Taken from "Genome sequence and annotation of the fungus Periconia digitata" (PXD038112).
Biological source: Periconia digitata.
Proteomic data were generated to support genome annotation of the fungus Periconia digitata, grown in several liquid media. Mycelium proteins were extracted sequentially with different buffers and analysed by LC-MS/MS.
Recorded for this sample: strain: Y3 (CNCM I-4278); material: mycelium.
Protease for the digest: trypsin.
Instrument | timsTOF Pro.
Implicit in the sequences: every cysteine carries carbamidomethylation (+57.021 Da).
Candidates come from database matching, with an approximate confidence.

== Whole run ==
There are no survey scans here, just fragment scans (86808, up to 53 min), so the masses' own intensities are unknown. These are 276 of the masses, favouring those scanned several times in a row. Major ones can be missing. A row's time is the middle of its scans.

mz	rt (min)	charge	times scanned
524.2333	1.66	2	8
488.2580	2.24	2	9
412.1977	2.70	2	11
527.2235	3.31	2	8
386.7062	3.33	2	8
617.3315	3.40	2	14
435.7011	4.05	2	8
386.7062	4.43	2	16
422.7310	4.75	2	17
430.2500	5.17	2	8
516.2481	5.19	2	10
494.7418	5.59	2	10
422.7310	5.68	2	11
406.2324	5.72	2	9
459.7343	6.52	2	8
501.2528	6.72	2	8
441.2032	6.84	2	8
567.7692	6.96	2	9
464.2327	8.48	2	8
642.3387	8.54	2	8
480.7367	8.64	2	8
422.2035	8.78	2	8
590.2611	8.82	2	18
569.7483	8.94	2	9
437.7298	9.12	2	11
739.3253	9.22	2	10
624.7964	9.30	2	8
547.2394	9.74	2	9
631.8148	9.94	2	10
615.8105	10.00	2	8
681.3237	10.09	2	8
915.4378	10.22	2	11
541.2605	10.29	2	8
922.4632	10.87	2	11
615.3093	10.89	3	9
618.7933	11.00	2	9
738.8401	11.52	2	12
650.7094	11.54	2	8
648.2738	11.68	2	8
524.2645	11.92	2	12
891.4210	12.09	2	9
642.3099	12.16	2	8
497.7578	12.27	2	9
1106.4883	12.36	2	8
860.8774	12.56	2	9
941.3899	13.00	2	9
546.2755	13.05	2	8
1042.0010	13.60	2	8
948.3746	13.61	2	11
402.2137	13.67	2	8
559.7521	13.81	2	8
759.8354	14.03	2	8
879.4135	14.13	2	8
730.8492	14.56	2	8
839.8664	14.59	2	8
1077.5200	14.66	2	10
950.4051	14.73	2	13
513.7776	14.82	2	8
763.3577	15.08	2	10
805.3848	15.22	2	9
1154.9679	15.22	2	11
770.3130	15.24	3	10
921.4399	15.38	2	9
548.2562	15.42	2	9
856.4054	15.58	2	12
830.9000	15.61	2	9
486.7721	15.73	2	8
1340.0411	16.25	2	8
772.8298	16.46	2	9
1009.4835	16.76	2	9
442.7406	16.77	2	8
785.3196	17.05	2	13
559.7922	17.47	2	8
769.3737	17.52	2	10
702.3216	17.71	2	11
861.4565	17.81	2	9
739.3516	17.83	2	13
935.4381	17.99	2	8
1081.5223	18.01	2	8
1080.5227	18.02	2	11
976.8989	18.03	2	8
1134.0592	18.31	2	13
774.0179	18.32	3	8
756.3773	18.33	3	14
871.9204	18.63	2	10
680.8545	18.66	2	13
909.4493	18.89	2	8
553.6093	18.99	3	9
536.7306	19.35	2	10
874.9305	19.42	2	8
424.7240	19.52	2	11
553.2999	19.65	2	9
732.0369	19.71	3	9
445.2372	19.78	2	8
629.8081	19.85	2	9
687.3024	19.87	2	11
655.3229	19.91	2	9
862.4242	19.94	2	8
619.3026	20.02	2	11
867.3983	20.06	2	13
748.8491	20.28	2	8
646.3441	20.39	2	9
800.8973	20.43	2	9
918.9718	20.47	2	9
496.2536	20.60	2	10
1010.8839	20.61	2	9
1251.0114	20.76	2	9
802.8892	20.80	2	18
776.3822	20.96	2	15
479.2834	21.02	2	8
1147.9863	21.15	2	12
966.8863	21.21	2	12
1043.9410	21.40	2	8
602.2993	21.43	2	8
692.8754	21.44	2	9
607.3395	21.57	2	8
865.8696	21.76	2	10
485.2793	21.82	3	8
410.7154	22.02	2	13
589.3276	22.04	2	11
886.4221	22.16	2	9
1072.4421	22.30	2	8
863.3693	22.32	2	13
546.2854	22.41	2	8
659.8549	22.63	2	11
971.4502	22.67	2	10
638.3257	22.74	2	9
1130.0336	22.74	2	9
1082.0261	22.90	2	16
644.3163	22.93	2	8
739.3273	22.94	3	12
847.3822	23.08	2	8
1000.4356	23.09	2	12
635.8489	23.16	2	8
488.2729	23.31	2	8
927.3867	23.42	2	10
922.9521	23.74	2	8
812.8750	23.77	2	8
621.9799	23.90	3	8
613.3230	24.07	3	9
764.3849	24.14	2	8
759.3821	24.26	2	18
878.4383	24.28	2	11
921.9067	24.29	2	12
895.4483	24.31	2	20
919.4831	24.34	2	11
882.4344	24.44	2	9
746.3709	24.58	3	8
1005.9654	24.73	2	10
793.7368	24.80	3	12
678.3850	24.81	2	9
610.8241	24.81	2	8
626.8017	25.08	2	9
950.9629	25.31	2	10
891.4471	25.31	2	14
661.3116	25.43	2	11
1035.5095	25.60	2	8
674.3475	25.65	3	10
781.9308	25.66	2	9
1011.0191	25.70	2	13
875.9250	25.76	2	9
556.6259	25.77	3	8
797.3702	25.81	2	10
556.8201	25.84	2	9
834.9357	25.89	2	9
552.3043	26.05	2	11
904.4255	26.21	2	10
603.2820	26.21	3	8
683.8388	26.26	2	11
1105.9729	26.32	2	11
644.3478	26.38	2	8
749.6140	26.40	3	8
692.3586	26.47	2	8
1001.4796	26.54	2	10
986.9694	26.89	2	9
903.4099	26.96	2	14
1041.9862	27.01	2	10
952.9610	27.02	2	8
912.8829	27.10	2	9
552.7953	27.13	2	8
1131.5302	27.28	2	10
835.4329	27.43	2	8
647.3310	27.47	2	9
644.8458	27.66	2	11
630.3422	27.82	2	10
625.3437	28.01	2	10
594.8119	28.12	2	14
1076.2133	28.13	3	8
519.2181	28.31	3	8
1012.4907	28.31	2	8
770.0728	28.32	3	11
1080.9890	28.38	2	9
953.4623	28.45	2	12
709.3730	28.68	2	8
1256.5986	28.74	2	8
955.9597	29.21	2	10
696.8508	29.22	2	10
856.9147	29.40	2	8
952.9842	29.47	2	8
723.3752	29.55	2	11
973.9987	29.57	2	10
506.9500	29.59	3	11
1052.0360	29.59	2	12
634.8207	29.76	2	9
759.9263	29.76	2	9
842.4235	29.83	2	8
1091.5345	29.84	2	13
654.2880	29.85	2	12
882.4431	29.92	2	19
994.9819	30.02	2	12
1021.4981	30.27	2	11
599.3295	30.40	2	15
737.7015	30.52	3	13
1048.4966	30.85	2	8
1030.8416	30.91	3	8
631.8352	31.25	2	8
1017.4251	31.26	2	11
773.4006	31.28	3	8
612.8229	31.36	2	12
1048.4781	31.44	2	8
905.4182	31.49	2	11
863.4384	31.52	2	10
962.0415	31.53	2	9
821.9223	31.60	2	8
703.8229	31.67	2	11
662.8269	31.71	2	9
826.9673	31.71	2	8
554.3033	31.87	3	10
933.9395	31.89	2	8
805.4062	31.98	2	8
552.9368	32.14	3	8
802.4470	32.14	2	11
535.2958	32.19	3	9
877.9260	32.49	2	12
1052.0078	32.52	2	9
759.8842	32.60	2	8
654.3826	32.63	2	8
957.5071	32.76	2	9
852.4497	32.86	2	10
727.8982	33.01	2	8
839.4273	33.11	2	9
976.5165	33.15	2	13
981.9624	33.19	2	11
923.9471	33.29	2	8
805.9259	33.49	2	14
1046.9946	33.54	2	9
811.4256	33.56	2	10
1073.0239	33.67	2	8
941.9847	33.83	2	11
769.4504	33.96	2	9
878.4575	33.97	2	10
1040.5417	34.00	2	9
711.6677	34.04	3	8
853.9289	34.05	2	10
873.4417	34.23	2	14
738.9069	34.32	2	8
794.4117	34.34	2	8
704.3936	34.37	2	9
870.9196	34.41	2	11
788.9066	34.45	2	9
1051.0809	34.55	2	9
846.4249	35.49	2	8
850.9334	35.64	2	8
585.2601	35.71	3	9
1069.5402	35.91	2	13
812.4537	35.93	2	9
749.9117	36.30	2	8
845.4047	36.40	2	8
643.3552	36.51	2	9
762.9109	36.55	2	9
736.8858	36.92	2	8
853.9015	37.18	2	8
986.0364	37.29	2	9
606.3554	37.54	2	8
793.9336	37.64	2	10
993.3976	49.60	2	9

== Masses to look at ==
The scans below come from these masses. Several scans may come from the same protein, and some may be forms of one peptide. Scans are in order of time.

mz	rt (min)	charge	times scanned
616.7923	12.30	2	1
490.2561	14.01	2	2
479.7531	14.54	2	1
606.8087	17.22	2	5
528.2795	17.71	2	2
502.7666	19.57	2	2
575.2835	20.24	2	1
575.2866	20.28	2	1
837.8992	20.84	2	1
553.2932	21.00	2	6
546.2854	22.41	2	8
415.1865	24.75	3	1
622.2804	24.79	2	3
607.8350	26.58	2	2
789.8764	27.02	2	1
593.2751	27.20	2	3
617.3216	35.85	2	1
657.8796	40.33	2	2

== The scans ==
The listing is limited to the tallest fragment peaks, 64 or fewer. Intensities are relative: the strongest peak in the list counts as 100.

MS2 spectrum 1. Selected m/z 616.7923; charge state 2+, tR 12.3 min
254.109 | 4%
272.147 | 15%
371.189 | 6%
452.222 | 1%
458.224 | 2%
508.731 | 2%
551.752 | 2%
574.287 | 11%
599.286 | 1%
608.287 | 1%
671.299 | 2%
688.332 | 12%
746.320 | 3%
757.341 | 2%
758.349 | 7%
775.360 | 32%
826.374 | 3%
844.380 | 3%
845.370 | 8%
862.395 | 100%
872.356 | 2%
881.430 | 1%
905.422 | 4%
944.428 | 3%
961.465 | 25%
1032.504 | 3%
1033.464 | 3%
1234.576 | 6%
First choice: [Acetyl]-ASAVSSNSTNPR
Estimated confidence: 99%
Fragment ions: 254.109 b3-H2O, 371.189 b4, 458.224 b5, 551.752 y11-NH3++, 574.287 y5, 608.287 precursor-NH3++, 671.299 y6-NH3, 688.332 y6, 746.320 b8, 757.341 y7-H2O, 758.349 y7-NH3, 775.360 y7, 844.380 y8-H2O, 845.370 y8-NH3, 862.395 y8, 944.428 y9-NH3, 961.465 y9, 1032.504 y10

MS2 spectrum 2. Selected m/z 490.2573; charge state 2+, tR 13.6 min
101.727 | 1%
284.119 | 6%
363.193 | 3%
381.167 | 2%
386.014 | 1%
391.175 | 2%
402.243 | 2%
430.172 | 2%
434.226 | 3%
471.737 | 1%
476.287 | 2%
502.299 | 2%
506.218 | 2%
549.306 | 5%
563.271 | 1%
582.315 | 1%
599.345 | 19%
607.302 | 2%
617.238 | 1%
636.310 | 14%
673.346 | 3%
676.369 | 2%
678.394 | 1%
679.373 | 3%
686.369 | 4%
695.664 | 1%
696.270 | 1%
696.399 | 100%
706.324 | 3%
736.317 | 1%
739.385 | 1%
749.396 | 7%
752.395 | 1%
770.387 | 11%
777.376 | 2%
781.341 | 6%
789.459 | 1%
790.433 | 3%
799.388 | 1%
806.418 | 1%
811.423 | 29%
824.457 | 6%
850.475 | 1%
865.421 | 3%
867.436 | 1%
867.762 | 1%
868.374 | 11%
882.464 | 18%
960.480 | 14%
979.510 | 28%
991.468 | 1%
First choice: PADPPVEVR
Estimated confidence: 99%
Fragment ions: 284.119 b3, 381.167 b4, 502.299 y4, 582.315 y5-NH3, 599.345 y5, 678.394 y6-H2O, 679.373 y6-NH3, 696.399 y6, 706.324 b7, 811.423 y7, 865.421 y8-NH3, 882.464 y8, 979.510 precursor

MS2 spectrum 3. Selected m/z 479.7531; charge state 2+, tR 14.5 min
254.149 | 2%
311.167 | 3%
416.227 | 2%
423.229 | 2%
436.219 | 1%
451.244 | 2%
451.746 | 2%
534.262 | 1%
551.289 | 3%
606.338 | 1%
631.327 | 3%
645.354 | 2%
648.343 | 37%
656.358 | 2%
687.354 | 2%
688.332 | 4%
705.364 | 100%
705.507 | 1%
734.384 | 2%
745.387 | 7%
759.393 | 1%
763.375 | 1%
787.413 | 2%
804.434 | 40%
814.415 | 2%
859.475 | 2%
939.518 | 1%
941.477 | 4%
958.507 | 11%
First choice: GPVGPQFTR
Estimated confidence: 99%
Fragment ions: 254.149 b3, 311.167 b4, 423.229 y3, 451.244 y8++, 534.262 y4-NH3, 551.289 y4, 631.327 y5-NH3, 648.343 y5, 687.354 y6-H2O, 688.332 y6-NH3, 705.364 y6, 787.413 y7-NH3, 804.434 y7, 958.507 precursor

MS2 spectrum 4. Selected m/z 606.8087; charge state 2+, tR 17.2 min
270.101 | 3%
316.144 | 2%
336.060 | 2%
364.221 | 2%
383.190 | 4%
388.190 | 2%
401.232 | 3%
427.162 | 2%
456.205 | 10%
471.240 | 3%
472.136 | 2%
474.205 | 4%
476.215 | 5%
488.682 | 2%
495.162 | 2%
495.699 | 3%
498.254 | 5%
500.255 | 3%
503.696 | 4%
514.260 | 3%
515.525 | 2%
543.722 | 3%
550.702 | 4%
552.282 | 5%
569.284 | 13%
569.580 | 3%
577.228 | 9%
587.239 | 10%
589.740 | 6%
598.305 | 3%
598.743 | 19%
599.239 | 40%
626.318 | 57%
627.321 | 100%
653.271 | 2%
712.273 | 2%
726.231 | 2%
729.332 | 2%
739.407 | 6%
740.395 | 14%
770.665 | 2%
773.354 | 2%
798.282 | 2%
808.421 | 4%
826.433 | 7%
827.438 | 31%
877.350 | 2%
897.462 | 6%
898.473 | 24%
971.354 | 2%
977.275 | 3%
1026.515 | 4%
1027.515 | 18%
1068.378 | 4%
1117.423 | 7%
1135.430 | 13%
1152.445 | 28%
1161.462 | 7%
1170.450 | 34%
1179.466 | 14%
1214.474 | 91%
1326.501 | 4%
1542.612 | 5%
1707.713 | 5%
First choice: SVEASIPEPQR
Estimated confidence: 99%
Fragment ions: 316.144 b3, 456.205 b5-H2O, 474.205 b5, 569.284 b6-H2O, 598.305 precursor-NH3++, 626.318 y5, 739.407 y6, 808.421 y7-H2O, 826.433 y7, 897.462 y8, 1026.515 y9

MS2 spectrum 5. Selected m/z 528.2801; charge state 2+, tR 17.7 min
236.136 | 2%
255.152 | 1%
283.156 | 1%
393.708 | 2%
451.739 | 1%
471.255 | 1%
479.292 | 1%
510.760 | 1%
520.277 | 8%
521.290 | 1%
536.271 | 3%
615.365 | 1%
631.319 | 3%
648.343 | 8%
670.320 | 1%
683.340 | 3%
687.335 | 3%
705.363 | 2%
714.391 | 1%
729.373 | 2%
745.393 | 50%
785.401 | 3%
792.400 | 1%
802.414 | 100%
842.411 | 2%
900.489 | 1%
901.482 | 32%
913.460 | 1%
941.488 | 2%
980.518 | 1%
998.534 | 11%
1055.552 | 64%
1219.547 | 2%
Compared with scan 3, the neutral mass is about 97.05 Da heavier. Shifted by that mass: that scan's y4 to 648.343 (y5 here), y5 to 745.393 (y6 here), y6 to 802.414 (y7 here), y7 to 901.482 (y8 here).
First choice: GPVGPQFTRP
Estimated confidence: 99%
Fragment ions: 236.136 b3-H2O, 631.319 y5-NH3, 648.343 y5, 683.340 b7, 745.393 y6, 802.414 y7, 901.482 y8, 980.518 y9-H2O, 998.534 y9, 1055.552 precursor

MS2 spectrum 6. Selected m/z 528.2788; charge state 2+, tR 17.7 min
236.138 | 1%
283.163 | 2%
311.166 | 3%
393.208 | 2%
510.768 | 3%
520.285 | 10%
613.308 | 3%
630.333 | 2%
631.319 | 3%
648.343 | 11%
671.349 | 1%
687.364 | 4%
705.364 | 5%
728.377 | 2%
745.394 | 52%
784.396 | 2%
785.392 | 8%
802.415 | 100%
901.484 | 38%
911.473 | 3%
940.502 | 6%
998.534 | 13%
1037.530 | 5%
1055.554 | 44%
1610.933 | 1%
Same precursor as scan 5 and at about the same time. Recurring here: scan 5's y5, y6, y7, y8 and y9.
First choice: GPVGPQFTRP
Estimated confidence: 99%
Fragment ions: 236.138 b3-H2O, 311.166 b4, 520.285 y4, 630.333 y5-H2O, 631.319 y5-NH3, 648.343 y5, 745.394 y6, 784.396 b8, 785.392 y7-NH3, 802.415 y7, 901.484 y8, 940.502 b9, 998.534 y9, 1055.554 precursor

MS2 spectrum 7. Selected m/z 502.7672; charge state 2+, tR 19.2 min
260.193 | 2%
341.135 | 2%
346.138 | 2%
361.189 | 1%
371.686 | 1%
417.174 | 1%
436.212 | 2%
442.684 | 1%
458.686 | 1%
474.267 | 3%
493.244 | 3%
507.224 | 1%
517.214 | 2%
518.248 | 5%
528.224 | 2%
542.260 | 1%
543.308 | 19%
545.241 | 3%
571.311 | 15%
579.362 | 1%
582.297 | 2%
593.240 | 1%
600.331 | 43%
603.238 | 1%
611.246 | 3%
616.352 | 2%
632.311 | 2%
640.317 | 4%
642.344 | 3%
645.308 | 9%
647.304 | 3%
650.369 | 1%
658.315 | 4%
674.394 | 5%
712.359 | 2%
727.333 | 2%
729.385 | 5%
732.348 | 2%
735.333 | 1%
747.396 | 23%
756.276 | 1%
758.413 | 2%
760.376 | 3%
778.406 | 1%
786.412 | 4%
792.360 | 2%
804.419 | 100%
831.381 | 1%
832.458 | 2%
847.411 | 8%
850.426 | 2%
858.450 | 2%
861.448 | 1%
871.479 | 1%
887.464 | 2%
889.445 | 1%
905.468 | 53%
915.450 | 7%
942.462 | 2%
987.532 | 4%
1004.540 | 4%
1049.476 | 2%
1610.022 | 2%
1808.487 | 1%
First choice: VTGFGPGEIK
Estimated confidence: 99%
Fragment ions: 260.193 y2, 543.308 y5, 600.331 y6, 727.333 b8-H2O, 729.385 y7-H2O, 747.396 y7, 786.412 y8-H2O, 804.419 y8, 887.464 y9-H2O, 905.468 y9, 1004.540 precursor

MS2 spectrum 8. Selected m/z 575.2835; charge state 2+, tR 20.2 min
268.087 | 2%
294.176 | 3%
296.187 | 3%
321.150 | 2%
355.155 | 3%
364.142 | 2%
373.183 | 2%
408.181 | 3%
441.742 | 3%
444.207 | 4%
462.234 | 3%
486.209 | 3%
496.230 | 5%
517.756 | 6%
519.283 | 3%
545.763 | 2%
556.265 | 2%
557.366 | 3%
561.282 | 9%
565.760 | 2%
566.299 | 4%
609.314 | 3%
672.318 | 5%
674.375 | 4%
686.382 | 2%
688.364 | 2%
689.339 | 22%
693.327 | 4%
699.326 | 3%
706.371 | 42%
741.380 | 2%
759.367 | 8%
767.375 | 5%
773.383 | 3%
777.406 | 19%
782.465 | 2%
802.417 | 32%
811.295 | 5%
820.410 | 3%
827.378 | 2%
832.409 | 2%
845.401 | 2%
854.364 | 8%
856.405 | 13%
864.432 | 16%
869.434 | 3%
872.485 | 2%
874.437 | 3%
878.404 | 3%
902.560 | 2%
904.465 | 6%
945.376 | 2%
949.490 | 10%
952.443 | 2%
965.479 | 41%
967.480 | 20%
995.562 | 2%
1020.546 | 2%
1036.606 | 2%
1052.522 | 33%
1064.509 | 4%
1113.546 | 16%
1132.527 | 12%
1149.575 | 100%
First choice: PSTSAPLSDFK
Estimated confidence: 99%
Fragment ions: 294.176 y2, 355.155 b4-H2O, 444.207 b5, 496.230 y4, 517.756 y10-H2O++, 609.314 y5, 688.364 y6-H2O, 689.339 y6-NH3, 706.371 y6, 741.380 b8, 777.406 y7, 856.405 b9, 864.432 y8, 965.479 y9, 1052.522 y10, 1149.575 precursor

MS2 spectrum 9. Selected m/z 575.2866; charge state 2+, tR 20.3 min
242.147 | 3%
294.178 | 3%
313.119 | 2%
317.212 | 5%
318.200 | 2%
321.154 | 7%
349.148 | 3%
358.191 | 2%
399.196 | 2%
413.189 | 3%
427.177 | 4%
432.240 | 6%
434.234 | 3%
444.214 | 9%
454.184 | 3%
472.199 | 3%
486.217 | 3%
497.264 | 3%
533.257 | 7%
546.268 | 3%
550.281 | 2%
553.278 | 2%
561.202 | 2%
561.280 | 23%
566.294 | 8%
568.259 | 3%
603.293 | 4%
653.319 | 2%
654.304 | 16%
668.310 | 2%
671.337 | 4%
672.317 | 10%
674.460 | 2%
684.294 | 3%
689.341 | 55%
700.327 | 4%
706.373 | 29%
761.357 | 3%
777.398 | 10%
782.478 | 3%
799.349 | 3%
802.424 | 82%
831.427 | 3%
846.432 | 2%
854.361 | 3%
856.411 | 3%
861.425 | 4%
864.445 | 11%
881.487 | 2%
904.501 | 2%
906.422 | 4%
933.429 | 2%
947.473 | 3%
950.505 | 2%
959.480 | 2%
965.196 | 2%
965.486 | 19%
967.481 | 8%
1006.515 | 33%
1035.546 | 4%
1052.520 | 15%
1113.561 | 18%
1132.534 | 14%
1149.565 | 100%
The same precursor as scan 8 and at about the same time. Shared peaks include scan 8's b5, b9, y2, y6, y7, y8, y9 and y10.
First choice: PSTSAPLSDFK
Estimated confidence: 99%
Fragment ions: 294.178 y2, 444.214 b5, 566.294 precursor-H2O++, 689.341 y6-NH3, 706.373 y6, 777.398 y7, 846.432 y8-H2O, 856.411 b9, 864.445 y8, 947.473 y9-H2O, 965.486 y9, 1052.520 y10, 1149.565 precursor

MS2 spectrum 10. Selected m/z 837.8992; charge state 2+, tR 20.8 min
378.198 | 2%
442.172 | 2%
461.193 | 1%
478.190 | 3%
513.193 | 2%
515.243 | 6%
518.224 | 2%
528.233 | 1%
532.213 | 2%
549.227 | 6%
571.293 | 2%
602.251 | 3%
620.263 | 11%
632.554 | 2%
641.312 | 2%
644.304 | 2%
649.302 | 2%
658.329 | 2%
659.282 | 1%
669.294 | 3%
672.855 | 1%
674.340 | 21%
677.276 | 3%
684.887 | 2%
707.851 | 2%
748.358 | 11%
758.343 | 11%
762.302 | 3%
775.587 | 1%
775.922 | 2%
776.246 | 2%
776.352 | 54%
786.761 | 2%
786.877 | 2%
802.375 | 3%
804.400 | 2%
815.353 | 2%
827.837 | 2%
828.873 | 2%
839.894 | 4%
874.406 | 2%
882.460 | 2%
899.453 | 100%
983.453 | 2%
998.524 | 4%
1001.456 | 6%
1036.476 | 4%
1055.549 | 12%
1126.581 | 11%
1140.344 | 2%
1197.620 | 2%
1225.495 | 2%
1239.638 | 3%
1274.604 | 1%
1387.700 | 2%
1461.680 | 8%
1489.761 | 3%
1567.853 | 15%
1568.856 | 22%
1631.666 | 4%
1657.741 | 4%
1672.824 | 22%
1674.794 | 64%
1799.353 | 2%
First choice: GGFTDAAGVPQPGAASGSK
Estimated confidence: 90%
Fragment ions: 378.198 y4, 478.190 b5, 549.227 b6, 602.251 b7-H2O, 620.263 b7, 659.282 b8-H2O, 674.340 y8, 677.276 b8, 748.358 a9, 758.343 b9-H2O, 776.352 b9, 899.453 y10, 983.453 b11-H2O, 998.524 y11, 1001.456 b11, 1055.549 y12, 1126.581 y13, 1197.620 y14, 1674.794 precursor

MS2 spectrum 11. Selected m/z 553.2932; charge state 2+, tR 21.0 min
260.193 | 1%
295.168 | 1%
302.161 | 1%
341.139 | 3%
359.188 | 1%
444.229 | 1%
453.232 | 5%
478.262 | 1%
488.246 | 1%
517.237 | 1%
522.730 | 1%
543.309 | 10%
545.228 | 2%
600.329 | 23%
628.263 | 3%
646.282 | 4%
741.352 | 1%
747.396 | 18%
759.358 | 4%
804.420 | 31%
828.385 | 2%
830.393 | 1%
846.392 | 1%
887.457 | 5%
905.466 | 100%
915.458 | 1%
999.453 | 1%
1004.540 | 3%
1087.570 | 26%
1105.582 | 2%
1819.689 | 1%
Against scan 7, this peptide measures about 101.05 Da heavier. Shared peaks include scan 7's y2, y5, y6, y7, y8 and y9.
First choice: TVTGFGPGEIK
Estimated confidence: 99%
Fragment ions: 260.193 y2, 359.188 b4, 444.229 y9-H2O++, 453.232 y9++, 488.246 b5-H2O, 543.309 y5, 600.329 y6, 747.396 y7, 804.420 y8, 828.385 b9-H2O, 846.392 b9, 887.457 y9-H2O, 905.466 y9, 1004.540 y10, 1105.582 precursor

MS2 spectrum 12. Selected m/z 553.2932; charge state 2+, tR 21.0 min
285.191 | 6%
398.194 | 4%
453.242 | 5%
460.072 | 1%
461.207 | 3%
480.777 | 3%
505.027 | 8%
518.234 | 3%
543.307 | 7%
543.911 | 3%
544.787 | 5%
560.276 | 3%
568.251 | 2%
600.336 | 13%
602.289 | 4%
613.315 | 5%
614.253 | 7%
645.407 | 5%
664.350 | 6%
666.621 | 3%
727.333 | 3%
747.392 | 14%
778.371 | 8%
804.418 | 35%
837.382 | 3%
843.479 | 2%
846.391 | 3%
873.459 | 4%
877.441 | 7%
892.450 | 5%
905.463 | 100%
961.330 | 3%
Same precursor as scan 11 and at about the same time. Shared peaks include that scan's b9, y5, y6, y7, y8, y9 and y9++.
First choice: TVTGFGPGEIK
Estimated confidence: 99%
Fragment ions: 453.242 y9++, 543.307 y5, 544.787 precursor-NH3++, 600.336 y6, 747.392 y7, 804.418 y8, 846.391 b9, 905.463 y9

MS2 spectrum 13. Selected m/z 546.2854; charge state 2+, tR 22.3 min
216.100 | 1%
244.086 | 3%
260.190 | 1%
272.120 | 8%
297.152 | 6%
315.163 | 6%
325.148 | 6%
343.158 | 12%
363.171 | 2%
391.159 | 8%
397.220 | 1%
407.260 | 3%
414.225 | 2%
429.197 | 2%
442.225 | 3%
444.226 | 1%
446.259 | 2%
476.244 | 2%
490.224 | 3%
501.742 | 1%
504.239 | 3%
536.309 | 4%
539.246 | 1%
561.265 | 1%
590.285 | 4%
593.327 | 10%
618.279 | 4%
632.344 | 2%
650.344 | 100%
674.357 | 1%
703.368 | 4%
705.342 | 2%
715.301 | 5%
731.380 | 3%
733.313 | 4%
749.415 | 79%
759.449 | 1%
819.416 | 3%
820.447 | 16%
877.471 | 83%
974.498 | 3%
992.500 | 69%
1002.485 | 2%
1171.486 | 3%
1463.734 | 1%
First choice: VDGAVGGEFIK
Estimated confidence: 99%
Fragment ions: 260.190 y2, 272.120 b3, 315.163 a4, 325.148 b4-H2O, 343.158 b4, 391.159 internal-GGEF, 407.260 y3, 442.225 b5, 536.309 y4, 593.327 y5, 632.344 y6-H2O, 650.344 y6, 749.415 y7, 820.447 y8, 877.471 y9, 974.498 y10-H2O, 992.500 y10

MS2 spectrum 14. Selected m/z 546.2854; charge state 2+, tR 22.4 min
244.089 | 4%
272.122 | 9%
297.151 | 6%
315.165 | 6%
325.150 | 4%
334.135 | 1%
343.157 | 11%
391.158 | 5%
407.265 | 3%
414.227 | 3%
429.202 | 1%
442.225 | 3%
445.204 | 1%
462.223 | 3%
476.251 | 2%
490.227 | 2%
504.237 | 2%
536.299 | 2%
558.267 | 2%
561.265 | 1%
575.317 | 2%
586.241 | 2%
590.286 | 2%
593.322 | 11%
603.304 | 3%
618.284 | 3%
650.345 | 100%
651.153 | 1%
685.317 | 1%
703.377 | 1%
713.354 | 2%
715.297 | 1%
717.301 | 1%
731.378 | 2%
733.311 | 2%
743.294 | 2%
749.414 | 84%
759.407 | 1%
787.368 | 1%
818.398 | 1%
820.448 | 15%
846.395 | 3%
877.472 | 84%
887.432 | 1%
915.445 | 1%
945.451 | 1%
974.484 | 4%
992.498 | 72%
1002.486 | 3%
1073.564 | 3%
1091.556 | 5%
The same precursor as scan 13 and at about the same time. Shared peaks include that scan's y3, y4, y5, y6, y7, y8, y9 and y10.
First choice: VDGAVGGEFIK
Estimated confidence: 99%
Fragment ions: 244.089 internal-DGA, 272.122 b3, 315.165 a4, 325.150 b4-H2O, 334.135 internal-GEF, 343.157 b4, 391.158 internal-GGEF, 407.265 y3, 442.225 b5, 536.299 y4, 575.317 y5-H2O, 593.322 y5, 650.345 y6, 685.317 b8, 749.414 y7, 820.448 y8, 877.472 y9, 945.451 b10, 974.484 y10-H2O, 992.498 y10, 1091.556 precursor

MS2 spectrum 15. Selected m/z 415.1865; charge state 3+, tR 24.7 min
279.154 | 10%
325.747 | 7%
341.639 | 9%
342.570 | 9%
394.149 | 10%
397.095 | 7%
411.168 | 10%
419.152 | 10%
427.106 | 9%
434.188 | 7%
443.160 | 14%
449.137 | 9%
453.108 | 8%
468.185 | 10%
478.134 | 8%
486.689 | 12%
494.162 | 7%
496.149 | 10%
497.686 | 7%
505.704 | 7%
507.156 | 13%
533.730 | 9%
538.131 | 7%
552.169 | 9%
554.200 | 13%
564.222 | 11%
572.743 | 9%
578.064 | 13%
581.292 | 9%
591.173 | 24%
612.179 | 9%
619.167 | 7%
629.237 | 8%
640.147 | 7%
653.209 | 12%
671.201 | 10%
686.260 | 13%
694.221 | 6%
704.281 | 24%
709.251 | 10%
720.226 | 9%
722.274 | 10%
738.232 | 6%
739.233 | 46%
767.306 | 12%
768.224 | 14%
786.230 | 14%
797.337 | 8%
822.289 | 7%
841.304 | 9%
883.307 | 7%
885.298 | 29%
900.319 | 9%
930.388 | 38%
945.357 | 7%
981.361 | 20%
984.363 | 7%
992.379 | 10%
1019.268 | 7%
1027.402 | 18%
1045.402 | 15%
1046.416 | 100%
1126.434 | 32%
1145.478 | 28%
First choice: VVDGAVGGEFIK, carrying an iron(III) ion in place of three protons (+52.911 Da) at an undetermined site
Estimated confidence: 40%
Fragment ions: 564.222 y11-NH3++, 572.743 y11++, 930.388 y9, 984.363 b10, 1027.402 y10-H2O, 1045.402 y10

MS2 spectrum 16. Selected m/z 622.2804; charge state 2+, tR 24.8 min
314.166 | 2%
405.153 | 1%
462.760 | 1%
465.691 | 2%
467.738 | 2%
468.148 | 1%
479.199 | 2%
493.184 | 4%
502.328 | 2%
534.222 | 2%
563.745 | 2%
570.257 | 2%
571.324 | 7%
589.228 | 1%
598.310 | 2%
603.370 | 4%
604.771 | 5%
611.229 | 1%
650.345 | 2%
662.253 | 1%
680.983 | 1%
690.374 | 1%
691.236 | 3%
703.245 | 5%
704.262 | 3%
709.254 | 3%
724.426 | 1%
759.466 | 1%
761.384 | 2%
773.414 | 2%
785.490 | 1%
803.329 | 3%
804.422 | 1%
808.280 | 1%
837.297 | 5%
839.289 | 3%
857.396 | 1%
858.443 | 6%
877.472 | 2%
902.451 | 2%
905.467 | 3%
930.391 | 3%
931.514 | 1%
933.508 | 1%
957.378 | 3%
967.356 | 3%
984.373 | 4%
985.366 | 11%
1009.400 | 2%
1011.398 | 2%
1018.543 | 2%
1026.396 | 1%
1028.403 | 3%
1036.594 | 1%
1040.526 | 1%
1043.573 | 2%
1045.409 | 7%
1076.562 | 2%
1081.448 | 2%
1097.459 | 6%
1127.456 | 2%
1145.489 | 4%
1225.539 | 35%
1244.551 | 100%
First choice: VVDGAVGGEFIK with an iron(III) ion in place of three protons (+52.911 Da); the site is not settled
Estimated confidence: 30%
Fragment ions: 314.166 b3, 465.691 y9++, 563.745 y11-H2O++, 589.228 y4, 598.310 b7, 837.297 b9, 930.391 y9, 984.373 b10, 1028.403 y10-NH3, 1045.409 y10, 1097.459 b11, 1127.456 y11-NH3

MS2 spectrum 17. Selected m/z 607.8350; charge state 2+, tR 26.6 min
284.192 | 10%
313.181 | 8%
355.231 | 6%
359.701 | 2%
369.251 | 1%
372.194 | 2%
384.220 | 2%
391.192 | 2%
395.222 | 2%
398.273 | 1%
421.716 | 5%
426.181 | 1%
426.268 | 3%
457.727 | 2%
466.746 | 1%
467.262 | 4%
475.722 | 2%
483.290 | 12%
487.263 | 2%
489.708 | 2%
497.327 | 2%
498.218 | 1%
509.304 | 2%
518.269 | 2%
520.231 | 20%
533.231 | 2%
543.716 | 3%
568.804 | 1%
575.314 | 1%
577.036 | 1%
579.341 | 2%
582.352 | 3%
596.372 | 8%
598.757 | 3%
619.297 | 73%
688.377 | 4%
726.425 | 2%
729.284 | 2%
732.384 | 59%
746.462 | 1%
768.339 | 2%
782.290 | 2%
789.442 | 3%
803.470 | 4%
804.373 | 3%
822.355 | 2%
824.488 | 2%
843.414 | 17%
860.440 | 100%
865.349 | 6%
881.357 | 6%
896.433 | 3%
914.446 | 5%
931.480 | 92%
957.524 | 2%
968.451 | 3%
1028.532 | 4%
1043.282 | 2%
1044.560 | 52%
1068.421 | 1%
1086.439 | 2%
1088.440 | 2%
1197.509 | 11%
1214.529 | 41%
First choice: AVLAQIVETDR
Estimated confidence: 99%
Fragment ions: 284.192 b3, 355.231 b4, 391.192 y3, 421.716 y7-H2O++, 426.268 internal-LAQI, 457.727 y8-NH3++, 483.290 b5, 520.231 y4, 579.341 b6-NH3, 596.372 b6, 619.297 y5, 732.384 y6, 824.488 b8, 843.414 y7-NH3, 860.440 y7, 914.446 y8-NH3, 931.480 y8, 1044.560 y9

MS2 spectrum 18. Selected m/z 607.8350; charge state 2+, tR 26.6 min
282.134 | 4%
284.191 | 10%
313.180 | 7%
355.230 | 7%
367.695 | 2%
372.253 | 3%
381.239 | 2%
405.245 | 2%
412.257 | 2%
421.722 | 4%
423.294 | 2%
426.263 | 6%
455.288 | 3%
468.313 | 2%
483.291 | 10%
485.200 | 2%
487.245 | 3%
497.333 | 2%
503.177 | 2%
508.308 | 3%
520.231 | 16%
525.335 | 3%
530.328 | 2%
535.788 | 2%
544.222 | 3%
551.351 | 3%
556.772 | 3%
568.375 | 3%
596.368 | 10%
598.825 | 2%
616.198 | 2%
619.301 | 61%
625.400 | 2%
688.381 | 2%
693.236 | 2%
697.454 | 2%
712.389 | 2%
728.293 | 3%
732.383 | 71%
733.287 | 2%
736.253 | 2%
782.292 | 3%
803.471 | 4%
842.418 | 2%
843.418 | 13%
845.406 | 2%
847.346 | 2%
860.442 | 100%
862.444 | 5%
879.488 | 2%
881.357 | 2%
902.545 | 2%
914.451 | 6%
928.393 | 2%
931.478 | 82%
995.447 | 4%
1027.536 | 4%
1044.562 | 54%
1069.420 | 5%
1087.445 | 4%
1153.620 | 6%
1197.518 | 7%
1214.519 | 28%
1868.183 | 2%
Same precursor as scan 17 and at about the same time. Shared peaks include scan 17's b5, b6, y4, y5, y6, y7, y8 and y9.
First choice: AVLAQIVETDR
Estimated confidence: 99%
Fragment ions: 355.230 b4, 421.722 y7-H2O++, 483.291 b5, 520.231 y4, 568.375 a6, 596.368 b6, 598.825 precursor-H2O++, 619.301 y5, 732.383 y6, 843.418 y7-NH3, 860.442 y7, 914.451 y8-NH3, 931.478 y8, 1027.536 y9-NH3, 1044.562 y9

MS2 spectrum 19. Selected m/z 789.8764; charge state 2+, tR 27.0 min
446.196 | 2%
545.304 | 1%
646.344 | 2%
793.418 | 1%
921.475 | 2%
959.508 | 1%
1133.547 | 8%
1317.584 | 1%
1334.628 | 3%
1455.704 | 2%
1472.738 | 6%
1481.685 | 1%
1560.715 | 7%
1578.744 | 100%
First choice: PFSNPDQFTAEAVR
Estimated confidence: 99%
Fragment ions: 446.196 b4, 545.304 y5, 646.344 y6, 793.418 y7, 921.475 y8, 1133.547 y10, 1317.584 y12-NH3, 1334.628 y12, 1481.685 y13, 1578.744 precursor

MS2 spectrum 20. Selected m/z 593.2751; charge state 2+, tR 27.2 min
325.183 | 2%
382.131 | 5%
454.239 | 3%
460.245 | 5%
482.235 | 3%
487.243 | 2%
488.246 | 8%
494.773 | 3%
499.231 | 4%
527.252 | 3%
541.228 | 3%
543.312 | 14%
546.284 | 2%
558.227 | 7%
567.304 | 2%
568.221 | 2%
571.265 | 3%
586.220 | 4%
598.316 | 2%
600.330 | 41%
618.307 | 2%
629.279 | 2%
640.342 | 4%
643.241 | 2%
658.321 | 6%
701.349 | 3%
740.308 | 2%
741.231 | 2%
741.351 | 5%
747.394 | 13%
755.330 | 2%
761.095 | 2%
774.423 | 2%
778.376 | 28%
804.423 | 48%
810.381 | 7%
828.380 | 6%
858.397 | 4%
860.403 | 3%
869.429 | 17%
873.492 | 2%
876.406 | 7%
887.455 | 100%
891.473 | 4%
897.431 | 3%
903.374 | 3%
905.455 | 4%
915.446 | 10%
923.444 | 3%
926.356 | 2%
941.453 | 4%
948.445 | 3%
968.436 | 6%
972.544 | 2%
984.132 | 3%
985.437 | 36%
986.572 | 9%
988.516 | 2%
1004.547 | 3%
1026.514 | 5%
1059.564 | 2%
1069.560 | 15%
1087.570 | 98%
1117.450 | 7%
Relative to scan 11, the neutral mass is about 79.96 Da heavier. Shared peaks include that scan's y5, y6, y7 and y8. Moved by the same mass: that scan's b9 to 926.356, y9 to 985.437.
First choice: TVT[Phospho]GFGPGEIK
Estimated confidence: 75%
Could also be: T[Phospho]VTGFGPGEIK, 25%
These differ only in where the modification sits.
Fragment ions (best match): 382.131 b3, 488.246 b5-H3PO4, 543.312 y5, 558.227 a5, 568.221 b5-H2O, 586.220 b5, 600.330 y6, 643.241 b6, 740.308 b7, 747.394 y7, 804.423 y8, 828.380 b9-H3PO4, 887.455 y9-H3PO4, 926.356 b9, 941.453 b10-H3PO4, 985.437 y9

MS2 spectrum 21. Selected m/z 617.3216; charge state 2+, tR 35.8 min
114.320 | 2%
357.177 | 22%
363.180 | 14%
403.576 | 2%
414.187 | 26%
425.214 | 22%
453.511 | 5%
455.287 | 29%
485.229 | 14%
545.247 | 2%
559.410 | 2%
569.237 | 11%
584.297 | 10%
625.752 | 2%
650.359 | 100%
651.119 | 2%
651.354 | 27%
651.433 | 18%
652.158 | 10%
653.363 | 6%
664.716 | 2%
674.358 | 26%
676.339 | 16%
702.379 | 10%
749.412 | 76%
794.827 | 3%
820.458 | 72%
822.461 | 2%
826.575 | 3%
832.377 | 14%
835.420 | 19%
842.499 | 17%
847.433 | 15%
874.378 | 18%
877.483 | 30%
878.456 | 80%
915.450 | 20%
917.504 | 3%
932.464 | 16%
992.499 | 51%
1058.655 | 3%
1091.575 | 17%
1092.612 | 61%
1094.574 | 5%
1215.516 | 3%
Compared with scan 13, this peptide measures about 142.07 Da heavier. The peaks in common include scan 13's y6, y7, y8, y9 and y10. Shifted by that mass: scan 13's b4 to 485.229 (b5 here), b5 to 584.297 (b6 here).
First choice: [Carbamyl]-VVDGAVGGEFIK
Estimated confidence: 90%
Fragment ions: 357.177 b3, 485.229 b5, 584.297 b6, 650.359 y6, 749.412 y7, 820.458 y8, 877.483 y9, 992.499 y10, 1091.575 y11

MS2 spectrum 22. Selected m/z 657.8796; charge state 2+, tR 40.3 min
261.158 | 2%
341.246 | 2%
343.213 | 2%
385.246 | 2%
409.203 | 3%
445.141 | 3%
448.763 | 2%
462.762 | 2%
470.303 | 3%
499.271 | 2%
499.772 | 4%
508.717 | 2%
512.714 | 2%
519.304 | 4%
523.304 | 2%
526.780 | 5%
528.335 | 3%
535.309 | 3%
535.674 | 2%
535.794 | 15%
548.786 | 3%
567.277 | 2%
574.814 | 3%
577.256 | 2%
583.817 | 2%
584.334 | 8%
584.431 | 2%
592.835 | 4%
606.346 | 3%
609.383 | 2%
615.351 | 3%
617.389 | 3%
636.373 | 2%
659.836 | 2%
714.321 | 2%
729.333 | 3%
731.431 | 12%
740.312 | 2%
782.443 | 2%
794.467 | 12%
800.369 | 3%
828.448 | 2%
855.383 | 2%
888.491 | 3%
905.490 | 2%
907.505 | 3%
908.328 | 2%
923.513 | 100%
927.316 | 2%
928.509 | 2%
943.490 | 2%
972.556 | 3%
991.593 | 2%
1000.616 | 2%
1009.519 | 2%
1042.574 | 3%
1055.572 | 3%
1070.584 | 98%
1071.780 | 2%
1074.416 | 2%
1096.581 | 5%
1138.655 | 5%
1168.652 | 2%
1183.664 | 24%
First choice: KVIENPLEFLL
Estimated confidence: 99%
Fragment ions: 261.158 internal-FL, 341.246 b3, 470.303 b4, 526.780 b9-H2O++, 535.794 b9++, 583.817 b10-NH3++, 584.334 b5, 731.431 y6, 794.467 b7, 828.448 y7-NH3, 905.490 b8-H2O, 923.513 b8, 1070.584 b9, 1168.652 y10-H2O, 1183.664 b10

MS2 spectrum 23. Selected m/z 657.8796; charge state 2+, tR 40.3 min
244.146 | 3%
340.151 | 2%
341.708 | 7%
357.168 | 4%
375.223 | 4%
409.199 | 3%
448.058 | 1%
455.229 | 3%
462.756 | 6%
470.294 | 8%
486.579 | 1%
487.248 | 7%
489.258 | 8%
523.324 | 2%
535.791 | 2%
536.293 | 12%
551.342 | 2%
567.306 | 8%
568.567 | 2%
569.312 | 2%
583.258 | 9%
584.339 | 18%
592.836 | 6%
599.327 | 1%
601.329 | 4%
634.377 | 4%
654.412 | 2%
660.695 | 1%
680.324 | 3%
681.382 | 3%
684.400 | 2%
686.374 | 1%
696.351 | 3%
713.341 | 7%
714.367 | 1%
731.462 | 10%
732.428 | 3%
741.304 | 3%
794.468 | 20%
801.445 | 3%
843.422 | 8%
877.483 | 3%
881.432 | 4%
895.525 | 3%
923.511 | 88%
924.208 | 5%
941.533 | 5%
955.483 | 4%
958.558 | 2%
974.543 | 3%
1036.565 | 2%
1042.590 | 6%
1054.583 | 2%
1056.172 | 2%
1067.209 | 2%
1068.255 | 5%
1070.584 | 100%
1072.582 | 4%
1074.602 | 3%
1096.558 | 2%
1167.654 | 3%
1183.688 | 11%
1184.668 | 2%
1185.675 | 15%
Same precursor as scan 22 and at about the same time. Shared peaks include that scan's b4, b5, b7, b8, b9, b9++ and b10.
First choice: KVIENPLEFLL
Estimated confidence: 99%
Fragment ions: 470.294 b4, 487.248 internal-PLEF, 535.791 b9++, 567.306 b5-NH3, 584.339 b5, 634.377 y5, 681.382 b6, 794.468 b7, 923.511 b8, 1042.590 a9, 1070.584 b9, 1183.688 b10

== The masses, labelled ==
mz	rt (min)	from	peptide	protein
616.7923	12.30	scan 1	[Acetyl]-ASAVSSNSTNPR	Alpha-1,4 glucan phosphorylase (A0A9W4XCY4)
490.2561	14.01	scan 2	PADPPVEVR	Major facilitator superfamily (MFS) profile domain-containing protein (A0A9W4UPS2)
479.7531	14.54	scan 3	GPVGPQFTR	Alpha-1,4 glucan phosphorylase (A0A9W4XCY4)
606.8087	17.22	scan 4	SVEASIPEPQR	Alpha-1,4 glucan phosphorylase (A0A9W4XCY4)
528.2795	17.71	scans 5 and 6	GPVGPQFTRP	Alpha-1,4 glucan phosphorylase (A0A9W4XCY4)
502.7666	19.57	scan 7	VTGFGPGEIK	Alpha-1,4 glucan phosphorylase (A0A9W4XCY4)
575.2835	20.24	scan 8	PSTSAPLSDFK	Alpha-1,4 glucan phosphorylase (A0A9W4XCY4)
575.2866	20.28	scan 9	PSTSAPLSDFK	Alpha-1,4 glucan phosphorylase (A0A9W4XCY4)
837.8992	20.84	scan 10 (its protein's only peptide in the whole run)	GGFTDAAGVPQPGAASGSK	DUF788 domain-containing protein (A0A9W4UR82) (rests on one peptide)
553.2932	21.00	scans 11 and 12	TVTGFGPGEIK	Alpha-1,4 glucan phosphorylase (A0A9W4XCY4)
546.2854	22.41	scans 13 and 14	VDGAVGGEFIK	Acetyltransferase component of pyruvate dehydrogenase complex (A0A9W4U2Q0)
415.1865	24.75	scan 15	VVDGAVGGEFIK + an iron(III) ion in place of three protons (+52.911 Da) (site open) (only a guess)	Acetyltransferase component of pyruvate dehydrogenase complex (A0A9W4U2Q0), if the peptide is right
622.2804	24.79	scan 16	VVDGAVGGEFIK, carrying an iron(III) ion in place of three protons (+52.911 Da) at an undetermined site (only a guess)	Acetyltransferase component of pyruvate dehydrogenase complex (A0A9W4U2Q0), if the peptide is right
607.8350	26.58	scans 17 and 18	AVLAQIVETDR	Major facilitator superfamily (MFS) profile domain-containing protein (A0A9W4UPS2)
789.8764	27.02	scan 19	PFSNPDQFTAEAVR	Alpha-1,4 glucan phosphorylase (A0A9W4XCY4)
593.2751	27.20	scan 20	TVT[Phospho]GFGPGEIK (site uncertain)	Alpha-1,4 glucan phosphorylase (A0A9W4XCY4)
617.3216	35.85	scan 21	[Carbamyl]-VVDGAVGGEFIK	Acetyltransferase component of pyruvate dehydrogenase complex (A0A9W4U2Q0)
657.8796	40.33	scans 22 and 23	KVIENPLEFLL	Acetyltransferase component of pyruvate dehydrogenase complex (A0A9W4U2Q0)

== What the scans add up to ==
- Scans 1, 3, 4, 5, 6, 7, 8, 9, 11, 12, 19 and 20: 8 peptides of Alpha-1,4 glucan phosphorylase (PDIGIT_LOCUS213, A0A9W4XCY4). These scans cover residues 2-13, 17-37, 42-63 and 73-86 of its 891 residues.
- Scans 2, 17 and 18: 2 peptides of Major facilitator superfamily (MFS) profile domain-containing protein (PDIGIT_LOCUS13049, A0A9W4UPS2). These scans cover residues 7-15 and 281-291 of its 526 residues.
- Scans 13, 14, 21, 22 and 23: 3 peptides of Acetyltransferase component of pyruvate dehydrogenase complex (PDIGIT_LOCUS283, A0A9W4U2Q0). These scans cover residues 465-476 and 480-490 of its 490 residues. Scans 15 and 16 may belong here too.